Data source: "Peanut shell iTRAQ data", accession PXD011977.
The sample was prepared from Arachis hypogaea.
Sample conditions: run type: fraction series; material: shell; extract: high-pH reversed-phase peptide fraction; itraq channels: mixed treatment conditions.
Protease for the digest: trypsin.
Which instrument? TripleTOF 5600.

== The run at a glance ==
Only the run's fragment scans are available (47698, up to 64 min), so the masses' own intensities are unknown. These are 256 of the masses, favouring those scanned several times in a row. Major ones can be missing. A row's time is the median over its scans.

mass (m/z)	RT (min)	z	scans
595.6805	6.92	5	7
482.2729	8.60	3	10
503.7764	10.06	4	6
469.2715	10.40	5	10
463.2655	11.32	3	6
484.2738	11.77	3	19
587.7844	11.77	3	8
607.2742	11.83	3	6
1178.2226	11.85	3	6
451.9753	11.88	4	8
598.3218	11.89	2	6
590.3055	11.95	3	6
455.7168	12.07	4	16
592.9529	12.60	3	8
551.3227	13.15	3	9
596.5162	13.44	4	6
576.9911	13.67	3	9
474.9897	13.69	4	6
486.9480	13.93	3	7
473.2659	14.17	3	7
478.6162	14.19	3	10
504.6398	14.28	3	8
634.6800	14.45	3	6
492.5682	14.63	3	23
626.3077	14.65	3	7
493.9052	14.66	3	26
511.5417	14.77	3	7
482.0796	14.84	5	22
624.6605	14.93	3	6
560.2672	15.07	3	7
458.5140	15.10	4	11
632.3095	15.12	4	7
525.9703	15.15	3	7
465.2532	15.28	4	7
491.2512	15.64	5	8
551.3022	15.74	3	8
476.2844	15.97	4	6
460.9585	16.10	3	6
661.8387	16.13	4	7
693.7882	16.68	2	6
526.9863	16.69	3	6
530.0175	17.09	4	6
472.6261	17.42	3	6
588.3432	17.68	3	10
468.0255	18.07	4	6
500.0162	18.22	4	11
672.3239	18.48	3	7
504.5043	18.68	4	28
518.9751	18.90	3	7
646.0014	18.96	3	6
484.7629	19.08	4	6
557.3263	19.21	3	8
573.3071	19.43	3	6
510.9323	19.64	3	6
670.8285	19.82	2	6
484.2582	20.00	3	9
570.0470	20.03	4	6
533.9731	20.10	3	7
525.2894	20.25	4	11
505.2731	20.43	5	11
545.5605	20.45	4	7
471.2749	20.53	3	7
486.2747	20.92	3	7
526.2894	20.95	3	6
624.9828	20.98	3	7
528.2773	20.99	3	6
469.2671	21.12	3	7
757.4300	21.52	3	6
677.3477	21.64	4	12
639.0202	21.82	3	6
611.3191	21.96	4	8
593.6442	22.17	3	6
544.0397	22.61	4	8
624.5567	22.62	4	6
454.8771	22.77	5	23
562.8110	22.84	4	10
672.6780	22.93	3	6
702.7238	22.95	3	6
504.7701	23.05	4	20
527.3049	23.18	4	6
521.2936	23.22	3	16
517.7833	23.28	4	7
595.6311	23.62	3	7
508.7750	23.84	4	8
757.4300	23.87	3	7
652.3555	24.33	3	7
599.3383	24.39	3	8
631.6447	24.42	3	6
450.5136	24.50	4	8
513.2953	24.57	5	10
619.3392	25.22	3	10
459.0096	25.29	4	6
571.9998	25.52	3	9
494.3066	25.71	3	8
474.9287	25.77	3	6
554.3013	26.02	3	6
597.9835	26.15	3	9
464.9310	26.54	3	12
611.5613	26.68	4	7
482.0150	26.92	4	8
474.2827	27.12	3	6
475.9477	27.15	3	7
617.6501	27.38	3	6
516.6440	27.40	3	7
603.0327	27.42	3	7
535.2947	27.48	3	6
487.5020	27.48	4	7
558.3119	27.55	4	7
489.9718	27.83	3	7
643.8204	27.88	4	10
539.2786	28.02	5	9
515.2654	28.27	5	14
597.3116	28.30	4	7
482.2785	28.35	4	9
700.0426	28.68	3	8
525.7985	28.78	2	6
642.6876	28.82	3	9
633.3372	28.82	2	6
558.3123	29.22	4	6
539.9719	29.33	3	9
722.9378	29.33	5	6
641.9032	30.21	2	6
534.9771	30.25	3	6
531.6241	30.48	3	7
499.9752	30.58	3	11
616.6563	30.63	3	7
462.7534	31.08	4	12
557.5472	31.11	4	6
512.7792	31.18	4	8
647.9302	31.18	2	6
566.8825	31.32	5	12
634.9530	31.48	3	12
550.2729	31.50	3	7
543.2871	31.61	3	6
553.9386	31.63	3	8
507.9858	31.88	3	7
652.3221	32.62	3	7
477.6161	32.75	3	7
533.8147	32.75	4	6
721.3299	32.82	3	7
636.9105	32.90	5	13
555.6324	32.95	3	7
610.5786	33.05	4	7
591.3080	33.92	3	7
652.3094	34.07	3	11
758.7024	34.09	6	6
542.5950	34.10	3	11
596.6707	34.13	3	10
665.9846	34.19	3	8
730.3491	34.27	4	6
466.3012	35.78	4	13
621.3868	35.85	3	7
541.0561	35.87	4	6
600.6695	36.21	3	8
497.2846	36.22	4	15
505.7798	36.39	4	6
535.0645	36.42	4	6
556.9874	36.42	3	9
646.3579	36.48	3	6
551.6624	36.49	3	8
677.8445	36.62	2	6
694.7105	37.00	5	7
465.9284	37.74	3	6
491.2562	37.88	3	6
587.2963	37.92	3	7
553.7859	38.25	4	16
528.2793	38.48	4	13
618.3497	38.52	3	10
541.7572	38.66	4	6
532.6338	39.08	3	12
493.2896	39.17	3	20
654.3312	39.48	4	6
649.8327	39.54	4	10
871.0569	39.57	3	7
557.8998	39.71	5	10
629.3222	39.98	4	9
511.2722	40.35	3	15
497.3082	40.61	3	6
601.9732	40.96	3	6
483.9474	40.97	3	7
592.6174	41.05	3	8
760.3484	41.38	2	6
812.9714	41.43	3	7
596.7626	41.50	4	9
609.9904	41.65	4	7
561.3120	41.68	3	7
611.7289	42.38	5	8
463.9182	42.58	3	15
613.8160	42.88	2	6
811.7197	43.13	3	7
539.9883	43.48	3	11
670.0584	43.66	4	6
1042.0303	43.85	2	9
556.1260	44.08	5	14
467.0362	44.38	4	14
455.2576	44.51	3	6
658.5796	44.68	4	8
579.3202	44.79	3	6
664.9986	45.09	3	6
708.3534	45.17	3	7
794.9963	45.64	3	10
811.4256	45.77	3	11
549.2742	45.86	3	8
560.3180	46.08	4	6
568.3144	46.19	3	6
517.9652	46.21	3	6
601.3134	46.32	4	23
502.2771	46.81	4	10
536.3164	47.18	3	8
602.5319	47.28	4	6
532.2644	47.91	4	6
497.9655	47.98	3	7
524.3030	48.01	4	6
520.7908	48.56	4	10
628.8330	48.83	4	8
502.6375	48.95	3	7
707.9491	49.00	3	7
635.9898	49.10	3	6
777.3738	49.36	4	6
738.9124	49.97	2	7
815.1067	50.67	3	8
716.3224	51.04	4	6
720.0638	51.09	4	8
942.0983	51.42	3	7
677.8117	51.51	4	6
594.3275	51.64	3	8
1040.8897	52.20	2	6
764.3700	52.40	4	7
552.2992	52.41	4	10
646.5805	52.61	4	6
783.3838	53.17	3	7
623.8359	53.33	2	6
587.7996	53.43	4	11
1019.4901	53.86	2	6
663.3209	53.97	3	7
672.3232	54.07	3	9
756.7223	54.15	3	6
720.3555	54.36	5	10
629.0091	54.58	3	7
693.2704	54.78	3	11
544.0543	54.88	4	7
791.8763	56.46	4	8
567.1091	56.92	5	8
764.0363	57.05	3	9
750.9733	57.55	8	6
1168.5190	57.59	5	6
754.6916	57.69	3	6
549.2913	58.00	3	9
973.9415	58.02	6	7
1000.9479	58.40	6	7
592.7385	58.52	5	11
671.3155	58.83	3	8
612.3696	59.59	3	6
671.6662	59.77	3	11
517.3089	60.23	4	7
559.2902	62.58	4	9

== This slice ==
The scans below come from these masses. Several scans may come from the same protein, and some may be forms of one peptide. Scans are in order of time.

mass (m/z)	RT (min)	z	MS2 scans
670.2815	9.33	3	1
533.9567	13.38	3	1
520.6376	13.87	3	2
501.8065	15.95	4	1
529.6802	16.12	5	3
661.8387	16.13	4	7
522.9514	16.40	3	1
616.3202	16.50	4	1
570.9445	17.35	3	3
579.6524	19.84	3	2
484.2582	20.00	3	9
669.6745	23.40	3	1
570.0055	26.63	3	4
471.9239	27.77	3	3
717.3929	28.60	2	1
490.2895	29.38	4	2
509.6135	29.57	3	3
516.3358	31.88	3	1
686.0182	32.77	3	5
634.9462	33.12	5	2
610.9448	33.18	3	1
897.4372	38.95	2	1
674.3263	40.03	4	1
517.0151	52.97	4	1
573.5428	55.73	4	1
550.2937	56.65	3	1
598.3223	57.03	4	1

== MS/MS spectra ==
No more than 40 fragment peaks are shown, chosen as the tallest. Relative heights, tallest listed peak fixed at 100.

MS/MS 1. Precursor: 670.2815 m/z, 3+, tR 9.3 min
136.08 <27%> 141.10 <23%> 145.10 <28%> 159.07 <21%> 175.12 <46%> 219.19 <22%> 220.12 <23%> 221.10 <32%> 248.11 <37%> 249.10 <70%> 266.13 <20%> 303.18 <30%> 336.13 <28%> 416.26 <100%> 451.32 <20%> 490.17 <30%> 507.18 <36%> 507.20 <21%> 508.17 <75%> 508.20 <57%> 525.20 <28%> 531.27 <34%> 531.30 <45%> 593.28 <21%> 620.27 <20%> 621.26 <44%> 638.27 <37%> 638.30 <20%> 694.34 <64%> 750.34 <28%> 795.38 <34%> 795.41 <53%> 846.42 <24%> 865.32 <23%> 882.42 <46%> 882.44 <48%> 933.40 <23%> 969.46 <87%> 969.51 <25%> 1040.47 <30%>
Leading candidate: QHSGDIEDSASSTYDLQR
Match confidence: 0.99
Peak identities: immonium Y = 136.08 | int. SA = 159.07 | y(1) = 175.12 | b(2)-H2O = 248.11 | b(2)-NH3 = 249.10 | b(2) = 266.13 | y(2) = 303.18 | b(3)-NH3 = 336.13 | y(3) = 416.26 | b(5)-H2O = 507.20 | b(5)-NH3 = 508.17 | b(5) = 525.20 | y(4) = 531.30 | b(6)-H2O = 620.27 | b(6)-NH3 = 621.26 | b(6) = 638.30 | y(5) = 694.34 | y(6) = 795.41 | b(8)-NH3 = 865.32 | y(7) = 882.42 | y(8) = 969.46 | y(9) = 1040.47

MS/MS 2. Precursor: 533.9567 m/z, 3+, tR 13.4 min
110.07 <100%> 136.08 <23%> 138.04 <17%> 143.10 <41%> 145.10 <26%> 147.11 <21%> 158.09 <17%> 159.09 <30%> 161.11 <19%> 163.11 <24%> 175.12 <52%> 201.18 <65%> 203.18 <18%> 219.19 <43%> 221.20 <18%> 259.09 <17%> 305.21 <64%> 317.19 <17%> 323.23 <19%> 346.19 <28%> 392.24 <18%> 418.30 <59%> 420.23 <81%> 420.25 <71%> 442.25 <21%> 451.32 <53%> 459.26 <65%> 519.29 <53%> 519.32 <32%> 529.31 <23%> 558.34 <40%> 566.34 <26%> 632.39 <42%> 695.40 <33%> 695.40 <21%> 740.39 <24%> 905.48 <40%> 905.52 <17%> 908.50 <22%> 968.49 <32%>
Leading candidate: (+304.21)-DVLSGEHVLGNR
Match confidence: 0.99
Peak identities: immonium H = 110.07 | y(1)-NH3 = 158.09 | y(1) = 175.12 | y(3) = 346.19 | a(1) = 392.24 | b(1) = 420.25 | y(4)-NH3 = 442.25 | y(4) = 459.26 | b(2) = 519.32 | y(5) = 558.34 | b(3) = 632.39 | y(6) = 695.40 | b(6) = 905.48 | y(9) = 968.49

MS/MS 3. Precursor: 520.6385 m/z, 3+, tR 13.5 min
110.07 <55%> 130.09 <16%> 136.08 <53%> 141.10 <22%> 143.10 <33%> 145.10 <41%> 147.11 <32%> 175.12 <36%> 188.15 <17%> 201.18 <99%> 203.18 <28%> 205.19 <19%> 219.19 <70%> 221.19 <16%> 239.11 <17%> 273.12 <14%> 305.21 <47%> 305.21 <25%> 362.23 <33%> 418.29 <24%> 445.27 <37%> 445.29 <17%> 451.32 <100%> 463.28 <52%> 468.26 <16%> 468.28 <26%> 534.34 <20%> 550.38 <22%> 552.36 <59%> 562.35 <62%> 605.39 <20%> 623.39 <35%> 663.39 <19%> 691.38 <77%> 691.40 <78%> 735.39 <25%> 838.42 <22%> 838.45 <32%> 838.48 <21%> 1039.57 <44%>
Leading candidate: (+304.21)-GTVEFVATK(+304.21)
Match confidence: 0.99
Peak identities: cleaved tag = 305.21 | b(1) = 362.23 | b(2)-H2O = 445.27 | y(1) = 451.32 | b(2) = 463.28 | a(3) = 534.34 | y(2) = 552.36 | b(3) = 562.35 | y(3)-H2O = 605.39 | y(3) = 623.39 | a(4) = 663.39 | b(4) = 691.40 | b(5) = 838.45

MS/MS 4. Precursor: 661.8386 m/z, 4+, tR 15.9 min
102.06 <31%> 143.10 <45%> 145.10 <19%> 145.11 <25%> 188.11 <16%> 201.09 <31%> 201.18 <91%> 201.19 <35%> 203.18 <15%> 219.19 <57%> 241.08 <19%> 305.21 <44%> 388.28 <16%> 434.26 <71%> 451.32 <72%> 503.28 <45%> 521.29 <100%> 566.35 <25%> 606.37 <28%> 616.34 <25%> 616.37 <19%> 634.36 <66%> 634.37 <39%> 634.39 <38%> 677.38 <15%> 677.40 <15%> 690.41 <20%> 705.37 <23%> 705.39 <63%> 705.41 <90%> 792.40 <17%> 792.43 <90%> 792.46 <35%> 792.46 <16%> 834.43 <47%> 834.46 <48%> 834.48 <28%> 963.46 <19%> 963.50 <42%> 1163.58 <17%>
Leading candidate: (+304.21)-ESLAEEAEQK(+304.21)EPEDK(+304.21)
Match confidence: 0.99
Peak identities: immonium E = 102.06 | int. AE = 201.09 | cleaved tag = 305.21 | b(1) = 434.26 | y(1) = 451.32 | b(2)-H2O = 503.28 | b(2) = 521.29 | y(2) = 566.35 | a(3) = 606.37 | b(3)-H2O = 616.37 | b(3) = 634.37 | y(3)-H2O = 677.38 | y(6)++ = 677.40 | int. EQK(+304.21) = 690.41 | b(4) = 705.41 | y(4) = 792.43 | b(5) = 834.46 | b(6) = 963.50 | b(8) = 1163.58

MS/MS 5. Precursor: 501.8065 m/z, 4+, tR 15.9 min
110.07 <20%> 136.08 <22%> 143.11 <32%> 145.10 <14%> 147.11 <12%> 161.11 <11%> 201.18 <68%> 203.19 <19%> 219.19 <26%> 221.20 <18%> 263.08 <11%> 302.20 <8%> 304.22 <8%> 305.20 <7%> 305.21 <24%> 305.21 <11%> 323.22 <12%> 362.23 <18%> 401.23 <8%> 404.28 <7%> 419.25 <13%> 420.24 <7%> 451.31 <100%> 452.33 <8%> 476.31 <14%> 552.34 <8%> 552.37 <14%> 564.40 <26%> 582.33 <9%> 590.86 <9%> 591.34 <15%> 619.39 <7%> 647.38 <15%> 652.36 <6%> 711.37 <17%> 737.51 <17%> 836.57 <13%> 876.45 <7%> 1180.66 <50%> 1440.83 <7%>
Leading candidate: (+304.21)-K(+304.21)VN(+0.98)NDIFIK(+304.21)
Match confidence: 0.85
Next best: (+304.21)-K(+304.21)VNN(+0.98)DIFIK(+304.21), 0.10
Localization is not certain.
Peak identities (top candidate): cleaved tag = 305.21 | y(4)-NH3++ = 404.28 | y(1) = 451.31 | b(3)++ = 476.31 | y(2) = 564.40 | b(5)-NH3++ = 582.33 | b(5)++ = 590.86 | b(6)++ = 647.38 | b(1) = 737.51 | b(2) = 836.57 | b(5) = 1180.66 | b(7) = 1440.83

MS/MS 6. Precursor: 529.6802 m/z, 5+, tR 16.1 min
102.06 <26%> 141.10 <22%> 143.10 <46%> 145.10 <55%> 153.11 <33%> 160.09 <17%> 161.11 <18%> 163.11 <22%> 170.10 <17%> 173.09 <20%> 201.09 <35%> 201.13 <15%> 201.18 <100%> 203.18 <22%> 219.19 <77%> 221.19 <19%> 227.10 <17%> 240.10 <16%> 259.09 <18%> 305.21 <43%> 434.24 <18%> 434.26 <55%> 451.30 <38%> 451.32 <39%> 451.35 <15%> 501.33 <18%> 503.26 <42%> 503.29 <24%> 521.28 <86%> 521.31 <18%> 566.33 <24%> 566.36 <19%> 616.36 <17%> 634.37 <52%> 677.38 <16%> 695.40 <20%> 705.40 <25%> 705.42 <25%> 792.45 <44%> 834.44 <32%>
Same neutral mass as scan 4, in a different charge state and at about the same time. Shared peaks include scan 4's b(1), b(2), b(3), b(4), y(1), y(2) and y(4).
Leading candidate: (+304.21)-ESLAEEAEQK(+304.21)EPEDK(+304.21)
Match confidence: 0.99
Peak identities: immonium E = 102.06 | cleaved tag = 305.21 | b(1) = 434.26 | y(1) = 451.32 | b(2)-H2O = 503.29 | b(2) = 521.28 | y(2) = 566.36 | b(3)-H2O = 616.36 | b(3) = 634.37 | y(6)++ = 677.38 | y(3) = 695.40 | b(4) = 705.40 | y(4) = 792.45 | b(5) = 834.44

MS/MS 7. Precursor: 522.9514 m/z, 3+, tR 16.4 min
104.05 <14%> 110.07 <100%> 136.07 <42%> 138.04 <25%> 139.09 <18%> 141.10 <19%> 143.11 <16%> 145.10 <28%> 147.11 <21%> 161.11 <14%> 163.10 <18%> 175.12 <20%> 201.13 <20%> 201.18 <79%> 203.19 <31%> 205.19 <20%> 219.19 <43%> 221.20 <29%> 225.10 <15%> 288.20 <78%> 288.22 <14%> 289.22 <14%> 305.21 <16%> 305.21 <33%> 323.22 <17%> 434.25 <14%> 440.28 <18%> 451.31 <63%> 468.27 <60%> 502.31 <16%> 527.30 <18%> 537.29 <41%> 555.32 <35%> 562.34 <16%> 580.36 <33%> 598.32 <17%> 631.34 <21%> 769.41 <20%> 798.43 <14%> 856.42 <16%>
Leading candidate: (+304.21)-YSMTSLEK(+304.21)
Match confidence: 0.99
Peak identities: immonium M = 104.05 | immonium Y = 136.07 | cleaved tag = 305.21 | a(1) = 440.28 | y(1) = 451.31 | b(1) = 468.27 | a(2) = 527.30 | b(2)-H2O = 537.29 | b(2) = 555.32 | y(2)-H2O = 562.34 | y(2) = 580.36 | b(4)-H2O = 769.41 | b(5)-H2O = 856.42

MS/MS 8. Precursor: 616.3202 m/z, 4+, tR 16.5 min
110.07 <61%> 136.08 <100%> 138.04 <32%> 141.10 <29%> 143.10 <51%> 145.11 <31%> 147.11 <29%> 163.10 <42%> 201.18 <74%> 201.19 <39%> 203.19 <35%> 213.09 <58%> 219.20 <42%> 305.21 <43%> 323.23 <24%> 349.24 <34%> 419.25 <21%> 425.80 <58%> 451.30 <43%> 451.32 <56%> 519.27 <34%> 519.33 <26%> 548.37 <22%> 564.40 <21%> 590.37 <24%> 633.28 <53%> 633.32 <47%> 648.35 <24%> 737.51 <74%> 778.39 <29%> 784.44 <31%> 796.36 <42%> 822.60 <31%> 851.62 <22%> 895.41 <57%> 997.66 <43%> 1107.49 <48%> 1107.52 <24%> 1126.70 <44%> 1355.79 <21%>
Leading candidate: (+304.21)-K(+304.21)IFETQPDVYNNTER
Match confidence: 0.99
Peak identities: immonium Y = 136.08 | cleaved tag = 305.21 | b(2)++ = 425.80 | y(4) = 519.27 | y(5) = 633.28 | b(1) = 737.51 | b(8)++ = 784.44 | y(6) = 796.36 | a(2) = 822.60 | y(7) = 895.41 | b(3) = 997.66 | y(9) = 1107.52 | b(4) = 1126.70 | b(6) = 1355.79

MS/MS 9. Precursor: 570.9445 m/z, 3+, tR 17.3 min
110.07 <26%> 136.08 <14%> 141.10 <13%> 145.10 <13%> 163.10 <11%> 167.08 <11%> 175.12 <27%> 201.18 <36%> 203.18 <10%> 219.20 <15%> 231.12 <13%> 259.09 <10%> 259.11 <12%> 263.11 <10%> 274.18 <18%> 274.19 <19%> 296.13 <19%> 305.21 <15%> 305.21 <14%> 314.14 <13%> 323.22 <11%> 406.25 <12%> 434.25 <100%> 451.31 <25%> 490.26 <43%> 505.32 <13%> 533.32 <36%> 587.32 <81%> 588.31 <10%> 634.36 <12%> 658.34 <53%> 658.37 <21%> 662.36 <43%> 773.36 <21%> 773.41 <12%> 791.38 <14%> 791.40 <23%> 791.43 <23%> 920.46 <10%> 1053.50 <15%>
Leading candidate: (+304.21)-EVEEFDAPSEVR
Match confidence: 0.99
Peak identities: y(1) = 175.12 | int. EE = 259.09 | y(2) = 274.19 | int. PSE-H2O = 296.13 | cleaved tag = 305.21 | int. PSE = 314.14 | a(1) = 406.25 | b(1) = 434.25 | y(4) = 490.26 | a(2) = 505.32 | b(2) = 533.32 | y(5) = 587.32 | a(3) = 634.36 | y(6) = 658.34 | b(3) = 662.36 | y(7) = 773.36 | b(4)-H2O = 773.41 | b(4) = 791.40 | y(8) = 920.46 | b(6) = 1053.50

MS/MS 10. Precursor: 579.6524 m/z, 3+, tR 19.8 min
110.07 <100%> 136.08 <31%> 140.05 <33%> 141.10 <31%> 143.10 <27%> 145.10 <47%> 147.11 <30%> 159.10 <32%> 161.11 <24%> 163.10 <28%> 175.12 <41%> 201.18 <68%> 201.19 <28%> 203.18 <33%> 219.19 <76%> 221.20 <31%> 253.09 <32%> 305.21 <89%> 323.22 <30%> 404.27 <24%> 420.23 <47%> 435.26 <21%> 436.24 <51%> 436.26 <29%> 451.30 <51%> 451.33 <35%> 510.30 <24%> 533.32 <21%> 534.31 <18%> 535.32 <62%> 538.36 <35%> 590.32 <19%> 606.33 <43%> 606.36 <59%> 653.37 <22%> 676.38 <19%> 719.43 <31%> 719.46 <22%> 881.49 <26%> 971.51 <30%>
Leading candidate: (+304.21)-MVAIHDLDSK(+304.21)
Match confidence: 0.99
Peak identities: immonium H = 110.07 | cleaved tag = 305.21 | b(1) = 436.26 | y(1) = 451.30 | b(2) = 535.32 | y(2) = 538.36 | b(3) = 606.36 | y(3) = 653.37 | b(4) = 719.43 | y(5) = 881.49 | b(6) = 971.51

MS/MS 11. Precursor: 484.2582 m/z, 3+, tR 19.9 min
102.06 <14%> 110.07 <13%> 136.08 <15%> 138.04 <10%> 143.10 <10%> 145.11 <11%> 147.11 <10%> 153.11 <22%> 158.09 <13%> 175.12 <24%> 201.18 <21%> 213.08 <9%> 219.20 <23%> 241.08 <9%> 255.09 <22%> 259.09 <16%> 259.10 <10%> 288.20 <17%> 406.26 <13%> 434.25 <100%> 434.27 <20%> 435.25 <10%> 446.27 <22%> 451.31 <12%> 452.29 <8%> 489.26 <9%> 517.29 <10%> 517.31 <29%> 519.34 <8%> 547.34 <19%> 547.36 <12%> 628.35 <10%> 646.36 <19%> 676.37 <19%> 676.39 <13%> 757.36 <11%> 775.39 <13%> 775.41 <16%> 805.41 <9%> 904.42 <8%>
Leading candidate: (+304.21)-EIEEEASALR
Match confidence: 0.99
Peak identities: immonium E = 102.06 | y(1)-NH3 = 158.09 | y(1) = 175.12 | int. EE-H2O = 241.08 | int. EE = 259.09 | y(2) = 288.20 | a(1) = 406.26 | b(1) = 434.25 | b(1) isotope = 435.25 | y(4) = 446.27 | y(5) = 517.31 | a(2) = 519.34 | b(2) = 547.34 | y(6)-H2O = 628.35 | y(6) = 646.36 | b(3) = 676.39 | y(7)-H2O = 757.36 | y(7) = 775.39 | b(4) = 805.41 | y(8) = 904.42

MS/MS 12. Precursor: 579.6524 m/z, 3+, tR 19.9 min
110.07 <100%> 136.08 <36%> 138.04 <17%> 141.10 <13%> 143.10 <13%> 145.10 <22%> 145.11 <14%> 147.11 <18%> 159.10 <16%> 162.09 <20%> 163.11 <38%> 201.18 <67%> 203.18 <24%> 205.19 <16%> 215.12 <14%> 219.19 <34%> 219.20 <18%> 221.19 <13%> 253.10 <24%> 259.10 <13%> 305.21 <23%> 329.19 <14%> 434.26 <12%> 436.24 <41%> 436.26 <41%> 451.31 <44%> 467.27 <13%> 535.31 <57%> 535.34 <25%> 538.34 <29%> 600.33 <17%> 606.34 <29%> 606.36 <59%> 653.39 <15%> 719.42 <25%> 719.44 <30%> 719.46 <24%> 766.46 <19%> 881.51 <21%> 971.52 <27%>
Same precursor as scan 10 and at about the same time. Recurring here: that scan's b(1), b(2), b(3), b(4), b(6), y(1) and y(5).
Leading candidate: (+304.21)-MVAIHDLDSK(+304.21)
Match confidence: 0.99
Peak identities: immonium H = 110.07 | cleaved tag = 305.21 | b(1) = 436.26 | y(1) = 451.31 | b(2) = 535.31 | y(2) = 538.34 | b(8)++ = 600.33 | b(3) = 606.36 | y(3) = 653.39 | b(4) = 719.44 | y(4) = 766.46 | y(5) = 881.51 | b(6) = 971.52

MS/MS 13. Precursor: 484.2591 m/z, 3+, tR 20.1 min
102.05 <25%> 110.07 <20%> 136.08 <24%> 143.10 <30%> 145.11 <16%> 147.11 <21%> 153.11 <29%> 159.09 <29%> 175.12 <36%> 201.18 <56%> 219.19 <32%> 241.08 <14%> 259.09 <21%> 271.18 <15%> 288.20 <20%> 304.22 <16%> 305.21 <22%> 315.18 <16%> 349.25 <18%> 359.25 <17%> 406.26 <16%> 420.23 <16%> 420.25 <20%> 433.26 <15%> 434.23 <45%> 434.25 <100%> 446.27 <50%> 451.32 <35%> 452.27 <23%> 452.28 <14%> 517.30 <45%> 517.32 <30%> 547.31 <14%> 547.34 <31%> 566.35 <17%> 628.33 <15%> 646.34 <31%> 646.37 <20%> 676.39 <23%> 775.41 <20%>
Same precursor as scan 11 and at about the same time. The peaks in common include scan 11's b(1), b(2), b(3), y(1), y(2), y(4), y(5) and y(6).
Leading candidate: (+304.21)-EIEEEASALR
Match confidence: 0.99
Peak identities: immonium E = 102.05 | y(1) = 175.12 | y(2)-NH3 = 271.18 | y(2) = 288.20 | cleaved tag = 305.21 | y(3) = 359.25 | a(1) = 406.26 | b(1) = 434.25 | y(4) = 446.27 | y(5) = 517.30 | b(2) = 547.34 | y(6)-H2O = 628.33 | y(6) = 646.34 | b(3) = 676.39 | y(7) = 775.41

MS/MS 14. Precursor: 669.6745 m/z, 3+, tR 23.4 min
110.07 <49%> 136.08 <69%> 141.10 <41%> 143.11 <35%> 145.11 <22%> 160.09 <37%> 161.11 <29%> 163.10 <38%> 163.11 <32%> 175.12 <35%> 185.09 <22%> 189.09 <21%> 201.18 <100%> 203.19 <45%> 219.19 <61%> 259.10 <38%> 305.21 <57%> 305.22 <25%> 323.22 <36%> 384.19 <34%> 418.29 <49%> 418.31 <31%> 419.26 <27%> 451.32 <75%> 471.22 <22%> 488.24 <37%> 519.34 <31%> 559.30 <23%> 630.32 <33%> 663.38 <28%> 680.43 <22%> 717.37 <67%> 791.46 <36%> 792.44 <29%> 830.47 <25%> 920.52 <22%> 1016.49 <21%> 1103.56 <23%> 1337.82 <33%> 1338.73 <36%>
Leading candidate: (+304.21)-LTSGQLSGELSAASPER
Match confidence: 0.99
Peak identities: y(1) = 175.12 | cleaved tag = 305.21 | y(3)-NH3 = 384.19 | b(1) = 418.29 | y(4)-NH3 = 471.22 | y(4) = 488.24 | b(2) = 519.34 | y(5) = 559.30 | y(6) = 630.32 | b(4) = 663.38 | y(7) = 717.37 | b(5) = 791.46 | y(8) = 830.47 | y(10) = 1016.49 | y(11) = 1103.56

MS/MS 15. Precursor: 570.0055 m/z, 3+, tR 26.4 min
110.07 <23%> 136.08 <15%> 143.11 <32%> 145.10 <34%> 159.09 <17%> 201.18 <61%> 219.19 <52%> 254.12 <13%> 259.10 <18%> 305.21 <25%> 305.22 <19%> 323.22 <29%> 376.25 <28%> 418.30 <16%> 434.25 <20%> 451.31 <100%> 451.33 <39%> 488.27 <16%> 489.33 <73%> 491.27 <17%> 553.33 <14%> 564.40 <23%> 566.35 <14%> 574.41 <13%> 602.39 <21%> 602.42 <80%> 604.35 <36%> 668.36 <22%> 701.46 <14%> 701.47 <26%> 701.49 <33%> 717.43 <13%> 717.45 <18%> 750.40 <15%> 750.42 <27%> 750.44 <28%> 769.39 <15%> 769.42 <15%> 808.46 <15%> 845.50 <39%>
Leading candidate: (+304.21)-ALLVAQEDIK(+304.21)
Match confidence: 0.99
Peak identities: cleaved tag = 305.21 | b(1) = 376.25 | y(1) = 451.31 | b(2) = 489.33 | y(2) = 564.40 | a(3) = 574.41 | b(3) = 602.42 | b(4) = 701.49 | y(4) = 808.46
Likely also present: (+304.21)-EGLLQLPSDK(+304.21) [z=3] - b(3) = 604.35 | b(4) = 717.45 | y(4) = 750.42 | b(5) = 845.50

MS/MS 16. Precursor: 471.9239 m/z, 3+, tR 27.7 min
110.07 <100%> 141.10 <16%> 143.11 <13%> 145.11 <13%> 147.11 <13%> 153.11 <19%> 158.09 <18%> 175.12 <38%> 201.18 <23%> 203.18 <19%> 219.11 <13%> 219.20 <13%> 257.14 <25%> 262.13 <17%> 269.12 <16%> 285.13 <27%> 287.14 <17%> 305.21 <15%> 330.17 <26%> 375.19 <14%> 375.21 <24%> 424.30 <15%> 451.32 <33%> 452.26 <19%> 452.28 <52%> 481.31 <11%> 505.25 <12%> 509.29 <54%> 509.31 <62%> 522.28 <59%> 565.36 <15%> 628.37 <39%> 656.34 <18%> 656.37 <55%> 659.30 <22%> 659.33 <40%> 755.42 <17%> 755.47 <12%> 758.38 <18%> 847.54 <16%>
Leading candidate: (+304.21)-FGFVHFAER
Match confidence: 0.99
Peak identities: immonium H = 110.07 | y(1)-NH3 = 158.09 | y(1) = 175.12 | int. FA = 219.11 | int. HF-CO = 257.14 | int. HF = 285.13 | y(2)-NH3 = 287.14 | cleaved tag = 305.21 | y(5)++ = 330.17 | y(3) = 375.19 | a(1) = 424.30 | b(1) = 452.28 | a(2) = 481.31 | y(4)-NH3 = 505.25 | b(2) = 509.31 | y(4) = 522.28 | a(3) = 628.37 | b(3) = 656.37 | y(5) = 659.33 | b(4) = 755.42 | y(6) = 758.38

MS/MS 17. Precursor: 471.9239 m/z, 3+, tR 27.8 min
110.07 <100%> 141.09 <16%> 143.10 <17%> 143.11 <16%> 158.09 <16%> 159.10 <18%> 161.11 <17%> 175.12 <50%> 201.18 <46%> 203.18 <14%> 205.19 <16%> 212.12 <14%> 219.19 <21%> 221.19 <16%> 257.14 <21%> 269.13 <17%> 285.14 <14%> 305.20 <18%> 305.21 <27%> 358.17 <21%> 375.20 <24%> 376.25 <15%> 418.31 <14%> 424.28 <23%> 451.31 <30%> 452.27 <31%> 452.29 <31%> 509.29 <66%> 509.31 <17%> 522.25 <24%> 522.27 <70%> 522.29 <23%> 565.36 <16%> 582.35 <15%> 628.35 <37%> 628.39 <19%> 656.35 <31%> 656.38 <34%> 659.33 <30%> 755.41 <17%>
Same precursor as scan 16 and at about the same time. Shared peaks include scan 16's b(1), b(2), b(3), y(1), y(4) and y(5).
Leading candidate: (+304.21)-FGFVHFAER
Match confidence: 0.99
Peak identities: immonium H = 110.07 | y(1)-NH3 = 158.09 | y(1) = 175.12 | int. HF-CO = 257.14 | int. HF = 285.14 | cleaved tag = 305.21 | y(3)-NH3 = 358.17 | y(3) = 375.20 | a(1) = 424.28 | b(1) = 452.29 | b(2) = 509.31 | y(4) = 522.27 | a(3) = 628.39 | b(3) = 656.38 | y(5) = 659.33

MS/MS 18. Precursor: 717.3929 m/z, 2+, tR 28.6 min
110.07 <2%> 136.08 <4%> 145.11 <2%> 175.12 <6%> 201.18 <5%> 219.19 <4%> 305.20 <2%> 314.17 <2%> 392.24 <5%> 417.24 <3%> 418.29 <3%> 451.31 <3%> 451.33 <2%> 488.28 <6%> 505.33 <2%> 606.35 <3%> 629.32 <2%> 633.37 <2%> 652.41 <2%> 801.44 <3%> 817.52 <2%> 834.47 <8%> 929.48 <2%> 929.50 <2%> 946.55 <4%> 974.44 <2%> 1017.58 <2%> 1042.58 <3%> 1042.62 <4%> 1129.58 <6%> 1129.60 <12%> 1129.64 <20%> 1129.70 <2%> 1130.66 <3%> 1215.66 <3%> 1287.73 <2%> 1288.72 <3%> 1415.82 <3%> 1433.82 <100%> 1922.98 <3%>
Leading candidate: (+304.21)-VNDAEIALQ(+0.98)R
Match confidence: 0.85
Next best: (+304.21)-SNLGRANLER, 0.10
Another sequence also explains some of the peaks.
Peak identities (top candidate): y(1) = 175.12 | y(3) = 417.24 | y(4) = 488.28 | b(3) = 633.37 | y(7) = 801.44 | b(6)-NH3 = 929.48 | b(6) = 946.55 | b(7) = 1017.58 | b(8) = 1130.66

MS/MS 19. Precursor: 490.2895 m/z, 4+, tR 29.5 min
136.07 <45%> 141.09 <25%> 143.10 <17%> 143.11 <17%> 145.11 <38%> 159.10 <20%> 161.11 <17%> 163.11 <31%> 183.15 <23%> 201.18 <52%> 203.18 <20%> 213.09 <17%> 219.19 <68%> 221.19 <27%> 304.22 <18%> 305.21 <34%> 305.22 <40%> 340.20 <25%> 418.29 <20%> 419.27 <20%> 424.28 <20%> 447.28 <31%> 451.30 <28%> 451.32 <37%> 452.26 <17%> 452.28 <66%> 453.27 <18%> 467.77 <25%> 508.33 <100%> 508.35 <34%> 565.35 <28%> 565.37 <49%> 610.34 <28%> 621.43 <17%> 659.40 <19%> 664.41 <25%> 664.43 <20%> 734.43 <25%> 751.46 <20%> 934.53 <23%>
Leading candidate: (+304.21)-FLVSNSAAGSVIGK(+304.21)
Match confidence: 0.99
Peak identities: cleaved tag = 305.22 | a(1) = 424.28 | y(1) = 451.32 | b(1) = 452.28 | y(2) = 508.33 | b(2) = 565.37 | y(3) = 621.43 | b(3) = 664.43 | b(4) = 751.46 | b(6)-H2O = 934.53

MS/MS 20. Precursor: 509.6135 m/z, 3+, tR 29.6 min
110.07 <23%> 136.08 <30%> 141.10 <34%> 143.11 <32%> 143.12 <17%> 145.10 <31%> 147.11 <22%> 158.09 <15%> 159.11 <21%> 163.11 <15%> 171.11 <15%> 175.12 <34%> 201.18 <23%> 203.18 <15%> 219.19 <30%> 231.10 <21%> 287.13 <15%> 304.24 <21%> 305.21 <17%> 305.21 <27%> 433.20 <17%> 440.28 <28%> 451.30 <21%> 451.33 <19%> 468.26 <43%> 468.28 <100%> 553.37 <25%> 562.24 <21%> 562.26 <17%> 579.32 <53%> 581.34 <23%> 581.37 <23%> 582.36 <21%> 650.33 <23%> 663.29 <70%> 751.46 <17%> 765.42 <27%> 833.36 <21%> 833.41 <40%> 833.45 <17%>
Leading candidate: (+304.21)-YLLGITEEER
Match confidence: 0.99
Peak identities: immonium Y = 136.08 | int. LG-CO = 143.12 | y(1)-NH3 = 158.09 | int. LG = 171.11 | y(1) = 175.12 | int. TE = 231.10 | y(2)-NH3 = 287.13 | cleaved tag = 305.21 | y(3) = 433.20 | a(1) = 440.28 | b(1) = 468.28 | a(2) = 553.37 | y(4) = 562.24 | b(2) = 581.37 | y(5) = 663.29 | b(4) = 751.46 | y(7) = 833.41

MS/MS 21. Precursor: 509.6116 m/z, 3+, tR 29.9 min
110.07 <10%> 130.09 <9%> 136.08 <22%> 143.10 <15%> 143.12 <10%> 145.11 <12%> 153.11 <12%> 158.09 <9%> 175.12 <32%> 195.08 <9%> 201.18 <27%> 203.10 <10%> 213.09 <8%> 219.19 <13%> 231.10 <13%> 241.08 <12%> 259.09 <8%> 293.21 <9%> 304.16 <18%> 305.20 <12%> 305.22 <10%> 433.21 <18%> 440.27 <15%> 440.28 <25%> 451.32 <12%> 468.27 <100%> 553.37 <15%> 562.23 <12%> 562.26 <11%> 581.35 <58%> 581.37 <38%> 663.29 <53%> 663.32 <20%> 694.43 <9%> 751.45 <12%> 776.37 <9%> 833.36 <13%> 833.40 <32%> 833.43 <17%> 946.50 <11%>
The same precursor as scan 20 and at about the same time. Recurring here: scan 20's b(1), b(4), y(1), y(3), y(4), y(5) and y(7).
Leading candidate: (+304.21)-YLLGITEEER
Match confidence: 0.99
Peak identities: immonium Y = 136.08 | y(1)-NH3 = 158.09 | y(1) = 175.12 | int. TE-CO = 203.10 | int. TE-H2O = 213.09 | int. TE = 231.10 | int. EE-H2O = 241.08 | int. EE = 259.09 | y(2) = 304.16 | y(3) = 433.21 | a(1) = 440.28 | b(1) = 468.27 | a(2) = 553.37 | y(4) = 562.23 | b(2) = 581.35 | y(5) = 663.29 | b(3) = 694.43 | b(4) = 751.45 | y(6) = 776.37 | y(7) = 833.40 | y(8) = 946.50

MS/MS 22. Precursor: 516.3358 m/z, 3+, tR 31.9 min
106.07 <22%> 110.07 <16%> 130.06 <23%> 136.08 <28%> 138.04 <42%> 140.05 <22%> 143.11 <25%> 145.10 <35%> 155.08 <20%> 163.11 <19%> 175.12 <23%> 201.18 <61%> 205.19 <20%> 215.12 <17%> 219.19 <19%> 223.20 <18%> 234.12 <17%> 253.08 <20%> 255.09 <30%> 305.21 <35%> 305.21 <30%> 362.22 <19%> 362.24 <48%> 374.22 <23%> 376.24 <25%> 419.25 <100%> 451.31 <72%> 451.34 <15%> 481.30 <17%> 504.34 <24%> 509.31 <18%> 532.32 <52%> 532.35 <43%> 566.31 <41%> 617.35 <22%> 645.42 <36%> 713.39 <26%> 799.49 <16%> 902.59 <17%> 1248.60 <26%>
Leading candidate: (+304.21)-NILPGLALK(+304.21)
Match confidence: 0.99
Peak identities: cleaved tag = 305.21 | b(1) = 419.25 | y(1) = 451.31 | a(2) = 504.34 | b(2) = 532.35 | b(3) = 645.42 | b(5) = 799.49 | y(6) = 902.59

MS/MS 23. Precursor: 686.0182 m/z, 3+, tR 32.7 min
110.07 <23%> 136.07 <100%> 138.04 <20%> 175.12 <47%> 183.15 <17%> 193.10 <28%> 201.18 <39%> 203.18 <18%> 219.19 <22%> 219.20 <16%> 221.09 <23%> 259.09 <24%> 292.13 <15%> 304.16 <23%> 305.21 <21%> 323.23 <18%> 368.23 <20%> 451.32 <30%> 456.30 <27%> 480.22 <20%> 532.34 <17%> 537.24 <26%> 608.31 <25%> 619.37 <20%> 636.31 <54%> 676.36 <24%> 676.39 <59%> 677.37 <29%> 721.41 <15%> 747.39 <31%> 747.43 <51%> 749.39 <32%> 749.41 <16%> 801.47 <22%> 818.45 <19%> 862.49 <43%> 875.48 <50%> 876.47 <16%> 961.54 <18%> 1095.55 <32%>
Leading candidate: NLDHGVLLVGYGAAGYAPIR
Match confidence: 0.99
Peak identities: immonium H = 110.07 | immonium Y = 136.07 | y(1) = 175.12 | int. GY-CO = 193.10 | int. GY = 221.09 | int. YGA = 292.13 | y(3)-NH3 = 368.23 | y(4) = 456.30 | b(4) = 480.22 | b(5) = 537.24 | a(6) = 608.31 | y(5) = 619.37 | b(6) = 636.31 | y(6) = 676.39 | y(7) = 747.43 | b(7) = 749.39 | y(8) = 818.45 | b(8) = 862.49 | y(9) = 875.48 | b(18)-NH3++ = 876.47 | b(9) = 961.54 | y(11) = 1095.55

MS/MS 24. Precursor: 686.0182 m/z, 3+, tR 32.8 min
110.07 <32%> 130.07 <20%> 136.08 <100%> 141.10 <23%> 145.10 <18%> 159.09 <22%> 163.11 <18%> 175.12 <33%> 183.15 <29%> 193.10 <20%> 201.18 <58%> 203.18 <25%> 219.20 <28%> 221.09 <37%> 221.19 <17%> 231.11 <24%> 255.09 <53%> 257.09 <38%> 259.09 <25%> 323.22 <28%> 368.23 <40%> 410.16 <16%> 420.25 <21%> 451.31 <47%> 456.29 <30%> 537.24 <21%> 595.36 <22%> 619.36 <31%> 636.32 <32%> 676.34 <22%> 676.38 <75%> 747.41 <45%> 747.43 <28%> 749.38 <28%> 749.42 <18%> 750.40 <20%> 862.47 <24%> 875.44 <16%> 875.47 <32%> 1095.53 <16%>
Same precursor as scan 23 and at about the same time. Shared peaks include that scan's b(7), b(8), y(1), y(4), y(5), y(6), y(9) and y(11).
Leading candidate: NLDHGVLLVGYGAAGYAPIR
Match confidence: 0.99
Peak identities: immonium H = 110.07 | immonium Y = 136.08 | y(1) = 175.12 | int. GY-CO = 193.10 | int. GY = 221.09 | y(3)-NH3 = 368.23 | y(4) = 456.29 | b(5) = 537.24 | y(5) = 619.36 | b(6) = 636.32 | y(6) = 676.38 | y(7) = 747.41 | b(7) = 749.38 | b(8) = 862.47 | y(9) = 875.47 | y(11) = 1095.53

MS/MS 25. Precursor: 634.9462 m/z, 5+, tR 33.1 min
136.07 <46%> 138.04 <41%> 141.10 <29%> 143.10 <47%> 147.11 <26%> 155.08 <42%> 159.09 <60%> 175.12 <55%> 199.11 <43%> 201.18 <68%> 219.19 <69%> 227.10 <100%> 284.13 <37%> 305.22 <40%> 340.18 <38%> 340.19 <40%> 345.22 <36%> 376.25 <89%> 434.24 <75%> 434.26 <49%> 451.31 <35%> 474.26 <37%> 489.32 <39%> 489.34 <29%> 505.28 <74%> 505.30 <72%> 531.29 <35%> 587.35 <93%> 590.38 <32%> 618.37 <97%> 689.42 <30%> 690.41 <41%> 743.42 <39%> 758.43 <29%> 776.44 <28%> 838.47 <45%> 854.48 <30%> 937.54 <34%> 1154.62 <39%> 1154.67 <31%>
Leading candidate: (+304.21)-EALASVEQK(+304.21)PEIIPGEQGVIEVAR
Match confidence: 0.90
Peak identities: y(1) = 175.12 | int. PGE = 284.13 | cleaved tag = 305.22 | y(3) = 345.22 | b(1) = 434.26 | y(4) = 474.26 | b(2) = 505.30 | y(5) = 587.35 | a(3) = 590.38 | b(3) = 618.37 | b(4) = 689.42 | int. EQK(+304.21) = 690.41 | y(7) = 743.42 | b(5)-H2O = 758.43 | b(5) = 776.44 | y(8)-NH3 = 854.48 | y(11) = 1154.62

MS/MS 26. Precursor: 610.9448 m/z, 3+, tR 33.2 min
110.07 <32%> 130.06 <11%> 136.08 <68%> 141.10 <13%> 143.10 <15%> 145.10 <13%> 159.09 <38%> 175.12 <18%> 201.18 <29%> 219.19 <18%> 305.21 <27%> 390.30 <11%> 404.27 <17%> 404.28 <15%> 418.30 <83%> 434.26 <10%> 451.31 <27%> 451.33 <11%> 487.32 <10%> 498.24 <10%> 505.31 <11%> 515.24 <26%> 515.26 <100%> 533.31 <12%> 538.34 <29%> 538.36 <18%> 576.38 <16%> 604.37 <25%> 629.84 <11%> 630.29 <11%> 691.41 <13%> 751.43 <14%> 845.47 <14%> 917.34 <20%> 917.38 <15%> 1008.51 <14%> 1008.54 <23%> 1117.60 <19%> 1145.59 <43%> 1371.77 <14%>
Leading candidate: (+304.21)-IWFYGDDDPNER
Match confidence: 0.99
Peak identities: immonium Y = 136.08 | immonium W = 159.09 | y(1) = 175.12 | cleaved tag = 305.21 | a(1) = 390.30 | b(1) = 418.30 | y(4)-NH3 = 498.24 | y(4) = 515.26 | a(2) = 576.38 | b(2) = 604.37 | y(5) = 630.29 | b(3) = 751.43 | y(8) = 917.34
Likely also present: (+304.21)-VTWPGYHIITSAAEASK(+304.21) [z=4] - b(3) = 691.41 | b(5) = 845.47 | b(6) = 1008.54 | b(7) = 1145.59 | b(9) = 1371.77

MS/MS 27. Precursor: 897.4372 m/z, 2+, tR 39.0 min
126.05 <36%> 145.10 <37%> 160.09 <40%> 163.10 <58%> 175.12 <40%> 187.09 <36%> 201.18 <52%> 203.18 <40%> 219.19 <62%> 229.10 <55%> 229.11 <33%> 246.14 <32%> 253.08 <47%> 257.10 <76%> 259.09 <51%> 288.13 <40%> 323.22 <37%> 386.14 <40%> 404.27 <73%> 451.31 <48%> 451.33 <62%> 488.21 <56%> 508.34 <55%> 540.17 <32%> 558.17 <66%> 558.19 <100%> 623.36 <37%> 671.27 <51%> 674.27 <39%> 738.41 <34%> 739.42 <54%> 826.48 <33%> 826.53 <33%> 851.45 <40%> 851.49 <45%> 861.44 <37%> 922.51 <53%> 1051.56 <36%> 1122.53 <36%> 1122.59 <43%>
Leading candidate: unidentified

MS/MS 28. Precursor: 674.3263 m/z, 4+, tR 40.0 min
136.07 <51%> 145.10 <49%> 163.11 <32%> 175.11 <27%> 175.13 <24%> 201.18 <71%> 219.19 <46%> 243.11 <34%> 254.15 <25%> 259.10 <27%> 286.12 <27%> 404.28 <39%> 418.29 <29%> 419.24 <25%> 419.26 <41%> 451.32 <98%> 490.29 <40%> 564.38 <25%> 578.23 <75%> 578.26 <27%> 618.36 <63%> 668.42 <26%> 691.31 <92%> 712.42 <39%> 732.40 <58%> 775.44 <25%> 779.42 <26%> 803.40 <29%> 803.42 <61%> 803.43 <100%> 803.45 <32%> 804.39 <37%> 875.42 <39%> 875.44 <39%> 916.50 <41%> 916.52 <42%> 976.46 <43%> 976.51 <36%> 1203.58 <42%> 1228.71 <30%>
Leading candidate: (+304.21)-NAQNAILSGC(+57.02)SAGGLTAILQC(+57.02)DR
Match confidence: 0.99
Peak identities: y(1) = 175.11 | int. QN = 243.11 | b(1) = 419.26 | b(2) = 490.29 | y(4) = 578.23 | b(3) = 618.36 | y(5) = 691.31 | b(4) = 732.40 | a(5) = 775.44 | b(5) = 803.43 | y(6) = 804.39 | y(7) = 875.44 | b(6) = 916.52 | y(8) = 976.51 | y(11) = 1203.58

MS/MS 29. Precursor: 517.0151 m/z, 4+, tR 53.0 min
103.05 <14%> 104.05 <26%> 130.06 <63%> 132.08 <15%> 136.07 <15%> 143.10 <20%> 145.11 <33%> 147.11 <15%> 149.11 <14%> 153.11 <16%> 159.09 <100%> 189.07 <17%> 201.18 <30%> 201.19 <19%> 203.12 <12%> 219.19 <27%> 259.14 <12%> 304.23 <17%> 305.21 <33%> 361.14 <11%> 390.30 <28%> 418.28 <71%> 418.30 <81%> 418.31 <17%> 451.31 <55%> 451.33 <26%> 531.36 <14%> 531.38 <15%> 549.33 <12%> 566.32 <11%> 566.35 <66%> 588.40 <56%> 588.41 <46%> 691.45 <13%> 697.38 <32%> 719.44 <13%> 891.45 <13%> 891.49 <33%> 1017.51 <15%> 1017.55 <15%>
Leading candidate: (+304.21)-LLGMGDWSGFMDK(+304.21)
Match confidence: 0.99
Peak identities: immonium M = 104.05 | immonium W = 159.09 | int. GM = 189.07 | cleaved tag = 305.21 | a(1) = 390.30 | b(1) = 418.30 | y(1) = 451.31 | b(2) = 531.38 | y(2)-NH3 = 549.33 | y(2) = 566.35 | b(3) = 588.40 | a(4) = 691.45 | y(3) = 697.38 | b(4) = 719.44 | b(6) = 891.49

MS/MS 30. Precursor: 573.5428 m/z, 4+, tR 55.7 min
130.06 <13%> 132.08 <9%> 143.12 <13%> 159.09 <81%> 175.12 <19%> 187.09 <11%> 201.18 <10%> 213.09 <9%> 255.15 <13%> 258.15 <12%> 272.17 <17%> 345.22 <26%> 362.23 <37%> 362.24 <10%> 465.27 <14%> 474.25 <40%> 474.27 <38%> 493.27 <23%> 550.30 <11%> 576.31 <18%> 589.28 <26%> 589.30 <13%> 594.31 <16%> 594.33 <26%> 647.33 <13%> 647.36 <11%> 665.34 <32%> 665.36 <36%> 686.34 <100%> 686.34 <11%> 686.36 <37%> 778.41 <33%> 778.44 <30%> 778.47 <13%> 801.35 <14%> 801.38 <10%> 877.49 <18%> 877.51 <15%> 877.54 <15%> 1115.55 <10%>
Leading candidate: (+304.21)-GMTALVWLGSAVDPDEGIR
Match confidence: 0.99
Peak identities: immonium W = 159.09 | y(1) = 175.12 | int. DP = 213.09 | int. LGS = 258.15 | y(3) = 345.22 | b(1) = 362.24 | a(2) = 465.27 | y(4) = 474.27 | b(2) = 493.27 | b(3)-H2O = 576.31 | y(5) = 589.30 | b(3) = 594.33 | b(4)-H2O = 647.36 | b(4) = 665.36 | y(6) = 686.34 | b(5) = 778.44 | y(7) = 801.38 | b(6) = 877.51 | y(11) = 1115.55

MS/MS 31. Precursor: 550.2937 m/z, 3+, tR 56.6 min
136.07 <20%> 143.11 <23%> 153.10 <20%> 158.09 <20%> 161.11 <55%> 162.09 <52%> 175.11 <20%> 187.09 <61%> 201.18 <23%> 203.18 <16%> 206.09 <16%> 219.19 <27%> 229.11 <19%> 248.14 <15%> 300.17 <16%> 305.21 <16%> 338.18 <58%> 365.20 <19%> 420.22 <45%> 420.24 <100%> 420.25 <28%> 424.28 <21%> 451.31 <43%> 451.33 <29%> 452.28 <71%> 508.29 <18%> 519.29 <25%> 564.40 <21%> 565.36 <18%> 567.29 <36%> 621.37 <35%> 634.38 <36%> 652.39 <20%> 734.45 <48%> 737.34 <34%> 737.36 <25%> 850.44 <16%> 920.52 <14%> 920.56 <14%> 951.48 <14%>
Leading candidate: (+304.21)-FLSFIGNLDYR
Match confidence: 0.99
Peak identities: immonium Y = 136.07 | y(1)-NH3 = 158.09 | y(1) = 175.11 | cleaved tag = 305.21 | y(2) = 338.18 | a(1) = 424.28 | b(1) = 452.28 | b(2) = 565.36 | b(3)-H2O = 634.38 | b(3) = 652.39 | y(6) = 737.36 | y(7) = 850.44

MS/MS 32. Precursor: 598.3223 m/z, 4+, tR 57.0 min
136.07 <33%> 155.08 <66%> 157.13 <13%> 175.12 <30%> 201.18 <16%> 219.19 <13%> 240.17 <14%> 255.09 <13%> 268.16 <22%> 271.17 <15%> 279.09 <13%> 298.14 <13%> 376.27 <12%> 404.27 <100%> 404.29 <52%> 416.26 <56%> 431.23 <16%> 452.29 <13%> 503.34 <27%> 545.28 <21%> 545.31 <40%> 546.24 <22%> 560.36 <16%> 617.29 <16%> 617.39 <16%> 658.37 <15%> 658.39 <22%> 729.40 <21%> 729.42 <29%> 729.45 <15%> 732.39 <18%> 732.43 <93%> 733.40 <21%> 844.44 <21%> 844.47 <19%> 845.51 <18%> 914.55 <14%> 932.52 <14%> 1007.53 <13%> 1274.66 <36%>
Leading candidate: (+304.21)-VVGGDISAIPGLYDAIEGAIR
Match confidence: 0.99
Peak identities: immonium Y = 136.07 | int. PG = 155.08 | y(1) = 175.12 | int. IPG = 268.16 | y(2)-NH3 = 271.17 | b(1) = 404.29 | y(4) = 416.26 | int. PGLY = 431.23 | b(2) = 503.34 | y(5) = 545.31 | b(3) = 560.36 | int. PGLYDA = 617.29 | b(4) = 617.39 | y(6) = 658.39 | y(7) = 729.42 | b(5) = 732.43 | y(8) = 844.44 | b(6) = 845.51 | b(7)-H2O = 914.55 | b(7) = 932.52 | y(9) = 1007.53 | y(12) = 1274.66

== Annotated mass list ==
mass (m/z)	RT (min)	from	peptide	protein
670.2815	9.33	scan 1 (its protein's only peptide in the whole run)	QHSGDIEDSASSTYDLQR	60S acidic ribosomal protein P3 (A0A445DN04) (rests on one peptide)
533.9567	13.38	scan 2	(+304.21)-DVLSGEHVLGNR	RRM domain-containing protein (A0A444ZAA2)
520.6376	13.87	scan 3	(+304.21)-GTVEFVATK(+304.21)	Protein transport protein Sec24-like (A0A444XVN1)
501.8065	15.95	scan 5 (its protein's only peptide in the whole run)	(+304.21)-K(+304.21)VN(+0.98)NDIFIK(+304.21) (site uncertain)	Hyaluronan/mRNA-binding protein domain-containing protein (A0A445DC77) (rests on one peptide)
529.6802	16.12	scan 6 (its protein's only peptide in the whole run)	(+304.21)-ESLAEEAEQK(+304.21)EPEDK(+304.21)	Hyaluronan/mRNA-binding protein domain-containing protein (A0A445DC77) (rests on one peptide)
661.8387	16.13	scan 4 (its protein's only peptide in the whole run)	(+304.21)-ESLAEEAEQK(+304.21)EPEDK(+304.21)	Hyaluronan/mRNA-binding protein domain-containing protein (A0A445DC77) (rests on one peptide)
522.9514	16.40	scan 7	(+304.21)-YSMTSLEK(+304.21)	Synaptotagmin (A0A445EMS9)
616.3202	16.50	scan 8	(+304.21)-K(+304.21)IFETQPDVYNNTER	Xylulose kinase (A0A445C8W8)
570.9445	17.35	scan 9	(+304.21)-EVEEFDAPSEVR	Xylulose kinase (A0A445C8W8)
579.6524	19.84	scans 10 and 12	(+304.21)-MVAIHDLDSK(+304.21)	Protein transport protein Sec24-like (A0A444XVN1)
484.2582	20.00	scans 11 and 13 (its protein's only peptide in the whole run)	(+304.21)-EIEEEASALR	RRM domain-containing protein (A0A445BH67) (rests on one peptide)
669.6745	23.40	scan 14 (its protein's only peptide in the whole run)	(+304.21)-LTSGQLSGELSAASPER	Cellulose synthase (A0A444Y1G7) (rests on one peptide)
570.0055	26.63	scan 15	(+304.21)-ALLVAQEDIK(+304.21)	RCK N-terminal domain-containing protein (A0A445DDG4)
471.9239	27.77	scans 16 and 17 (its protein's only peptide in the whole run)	(+304.21)-FGFVHFAER	RRM domain-containing protein (A0A444YPK0) (rests on one peptide)
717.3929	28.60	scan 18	(+304.21)-VNDAEIALQ(+0.98)R	RCK N-terminal domain-containing protein (A0A445DDG4)
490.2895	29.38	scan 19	(+304.21)-FLVSNSAAGSVIGK(+304.21)	K Homology domain-containing protein (A0A444XRP0)
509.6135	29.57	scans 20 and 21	(+304.21)-YLLGITEEER	Peptidase M16C associated domain-containing protein (A0A445BKQ6)
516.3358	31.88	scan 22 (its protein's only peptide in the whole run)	(+304.21)-NILPGLALK(+304.21)	Protein TRIGALACTOSYLDIACYLGLYCEROL 4 (A0A445DI58) (rests on one peptide)
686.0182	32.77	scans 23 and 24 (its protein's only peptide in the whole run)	NLDHGVLLVGYGAAGYAPIR	Cysteine proteinase (A0A444YGD5) (rests on one peptide)
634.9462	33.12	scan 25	(+304.21)-EALASVEQK(+304.21)PEIIPGEQGVIEVAR	1-deoxy-D-xylulose-5-phosphate reductoisomerase (A0A445EQ23)
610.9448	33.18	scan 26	(+304.21)-IWFYGDDDPNER	Peptidase M16C associated domain-containing protein (A0A445BKQ6)
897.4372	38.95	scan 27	unlabelled	-
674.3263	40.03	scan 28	(+304.21)-NAQNAILSGC(+57.02)SAGGLTAILQC(+57.02)DR	Pectin acetylesterase (A0A445ETU5)
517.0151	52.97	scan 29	(+304.21)-LLGMGDWSGFMDK(+304.21)	Signal recognition particle 54 kDa protein (A0A444YZJ2)
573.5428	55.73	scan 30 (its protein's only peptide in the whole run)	(+304.21)-GMTALVWLGSAVDPDEGIR	Citrate synthase (A0A444Y174) (rests on one peptide)
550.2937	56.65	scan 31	(+304.21)-FLSFIGNLDYR	RRM domain-containing protein (A0A444ZAA2)
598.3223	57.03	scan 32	(+304.21)-VVGGDISAIPGLYDAIEGAIR	Synaptotagmin (A0A445EMS9)

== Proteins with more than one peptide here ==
- Scans 2 and 31: 2 peptides of RRM domain-containing protein (Ahy_B05g079566, A0A444ZAA2). These scans cover residues 119-129 and 488-499 of its 800 residues.
- Scans 3, 10 and 12: 2 peptides of Protein transport protein Sec24-like (Ahy_B09g099750, A0A444XVN1). These scans cover residues 507-515 and 968-977 of its 1109 residues.
- Scans 4, 5 and 6: 2 peptides of Hyaluronan/mRNA-binding protein domain-containing protein (Ahy_A04g017818, A0A445DC77). These scans cover residues 224-238 and 281-289 of its 366 residues.
- Scans 7 and 32: 2 peptides of Synaptotagmin (Ahy_A01g001268, A0A445EMS9). These scans cover residues 218-238 and 412-419 of its 573 residues.
- Scans 8 and 9: 2 peptides of Xylulose kinase (Ahy_A07g033302, A0A445C8W8). These scans cover residues 182-196 and 415-426 of its 559 residues.
- Scans 15 and 18: 2 peptides of RCK N-terminal domain-containing protein (Ahy_A04g018353, A0A445DDG4). These scans cover residues 269-278 and 347-356 of its 1207 residues.
- Scans 20, 21 and 26: 2 peptides of Peptidase M16C associated domain-containing protein (Ahy_A09g044769, A0A445BKQ6). These scans cover residues 328-339 and 1020-1029 of its 1086 residues.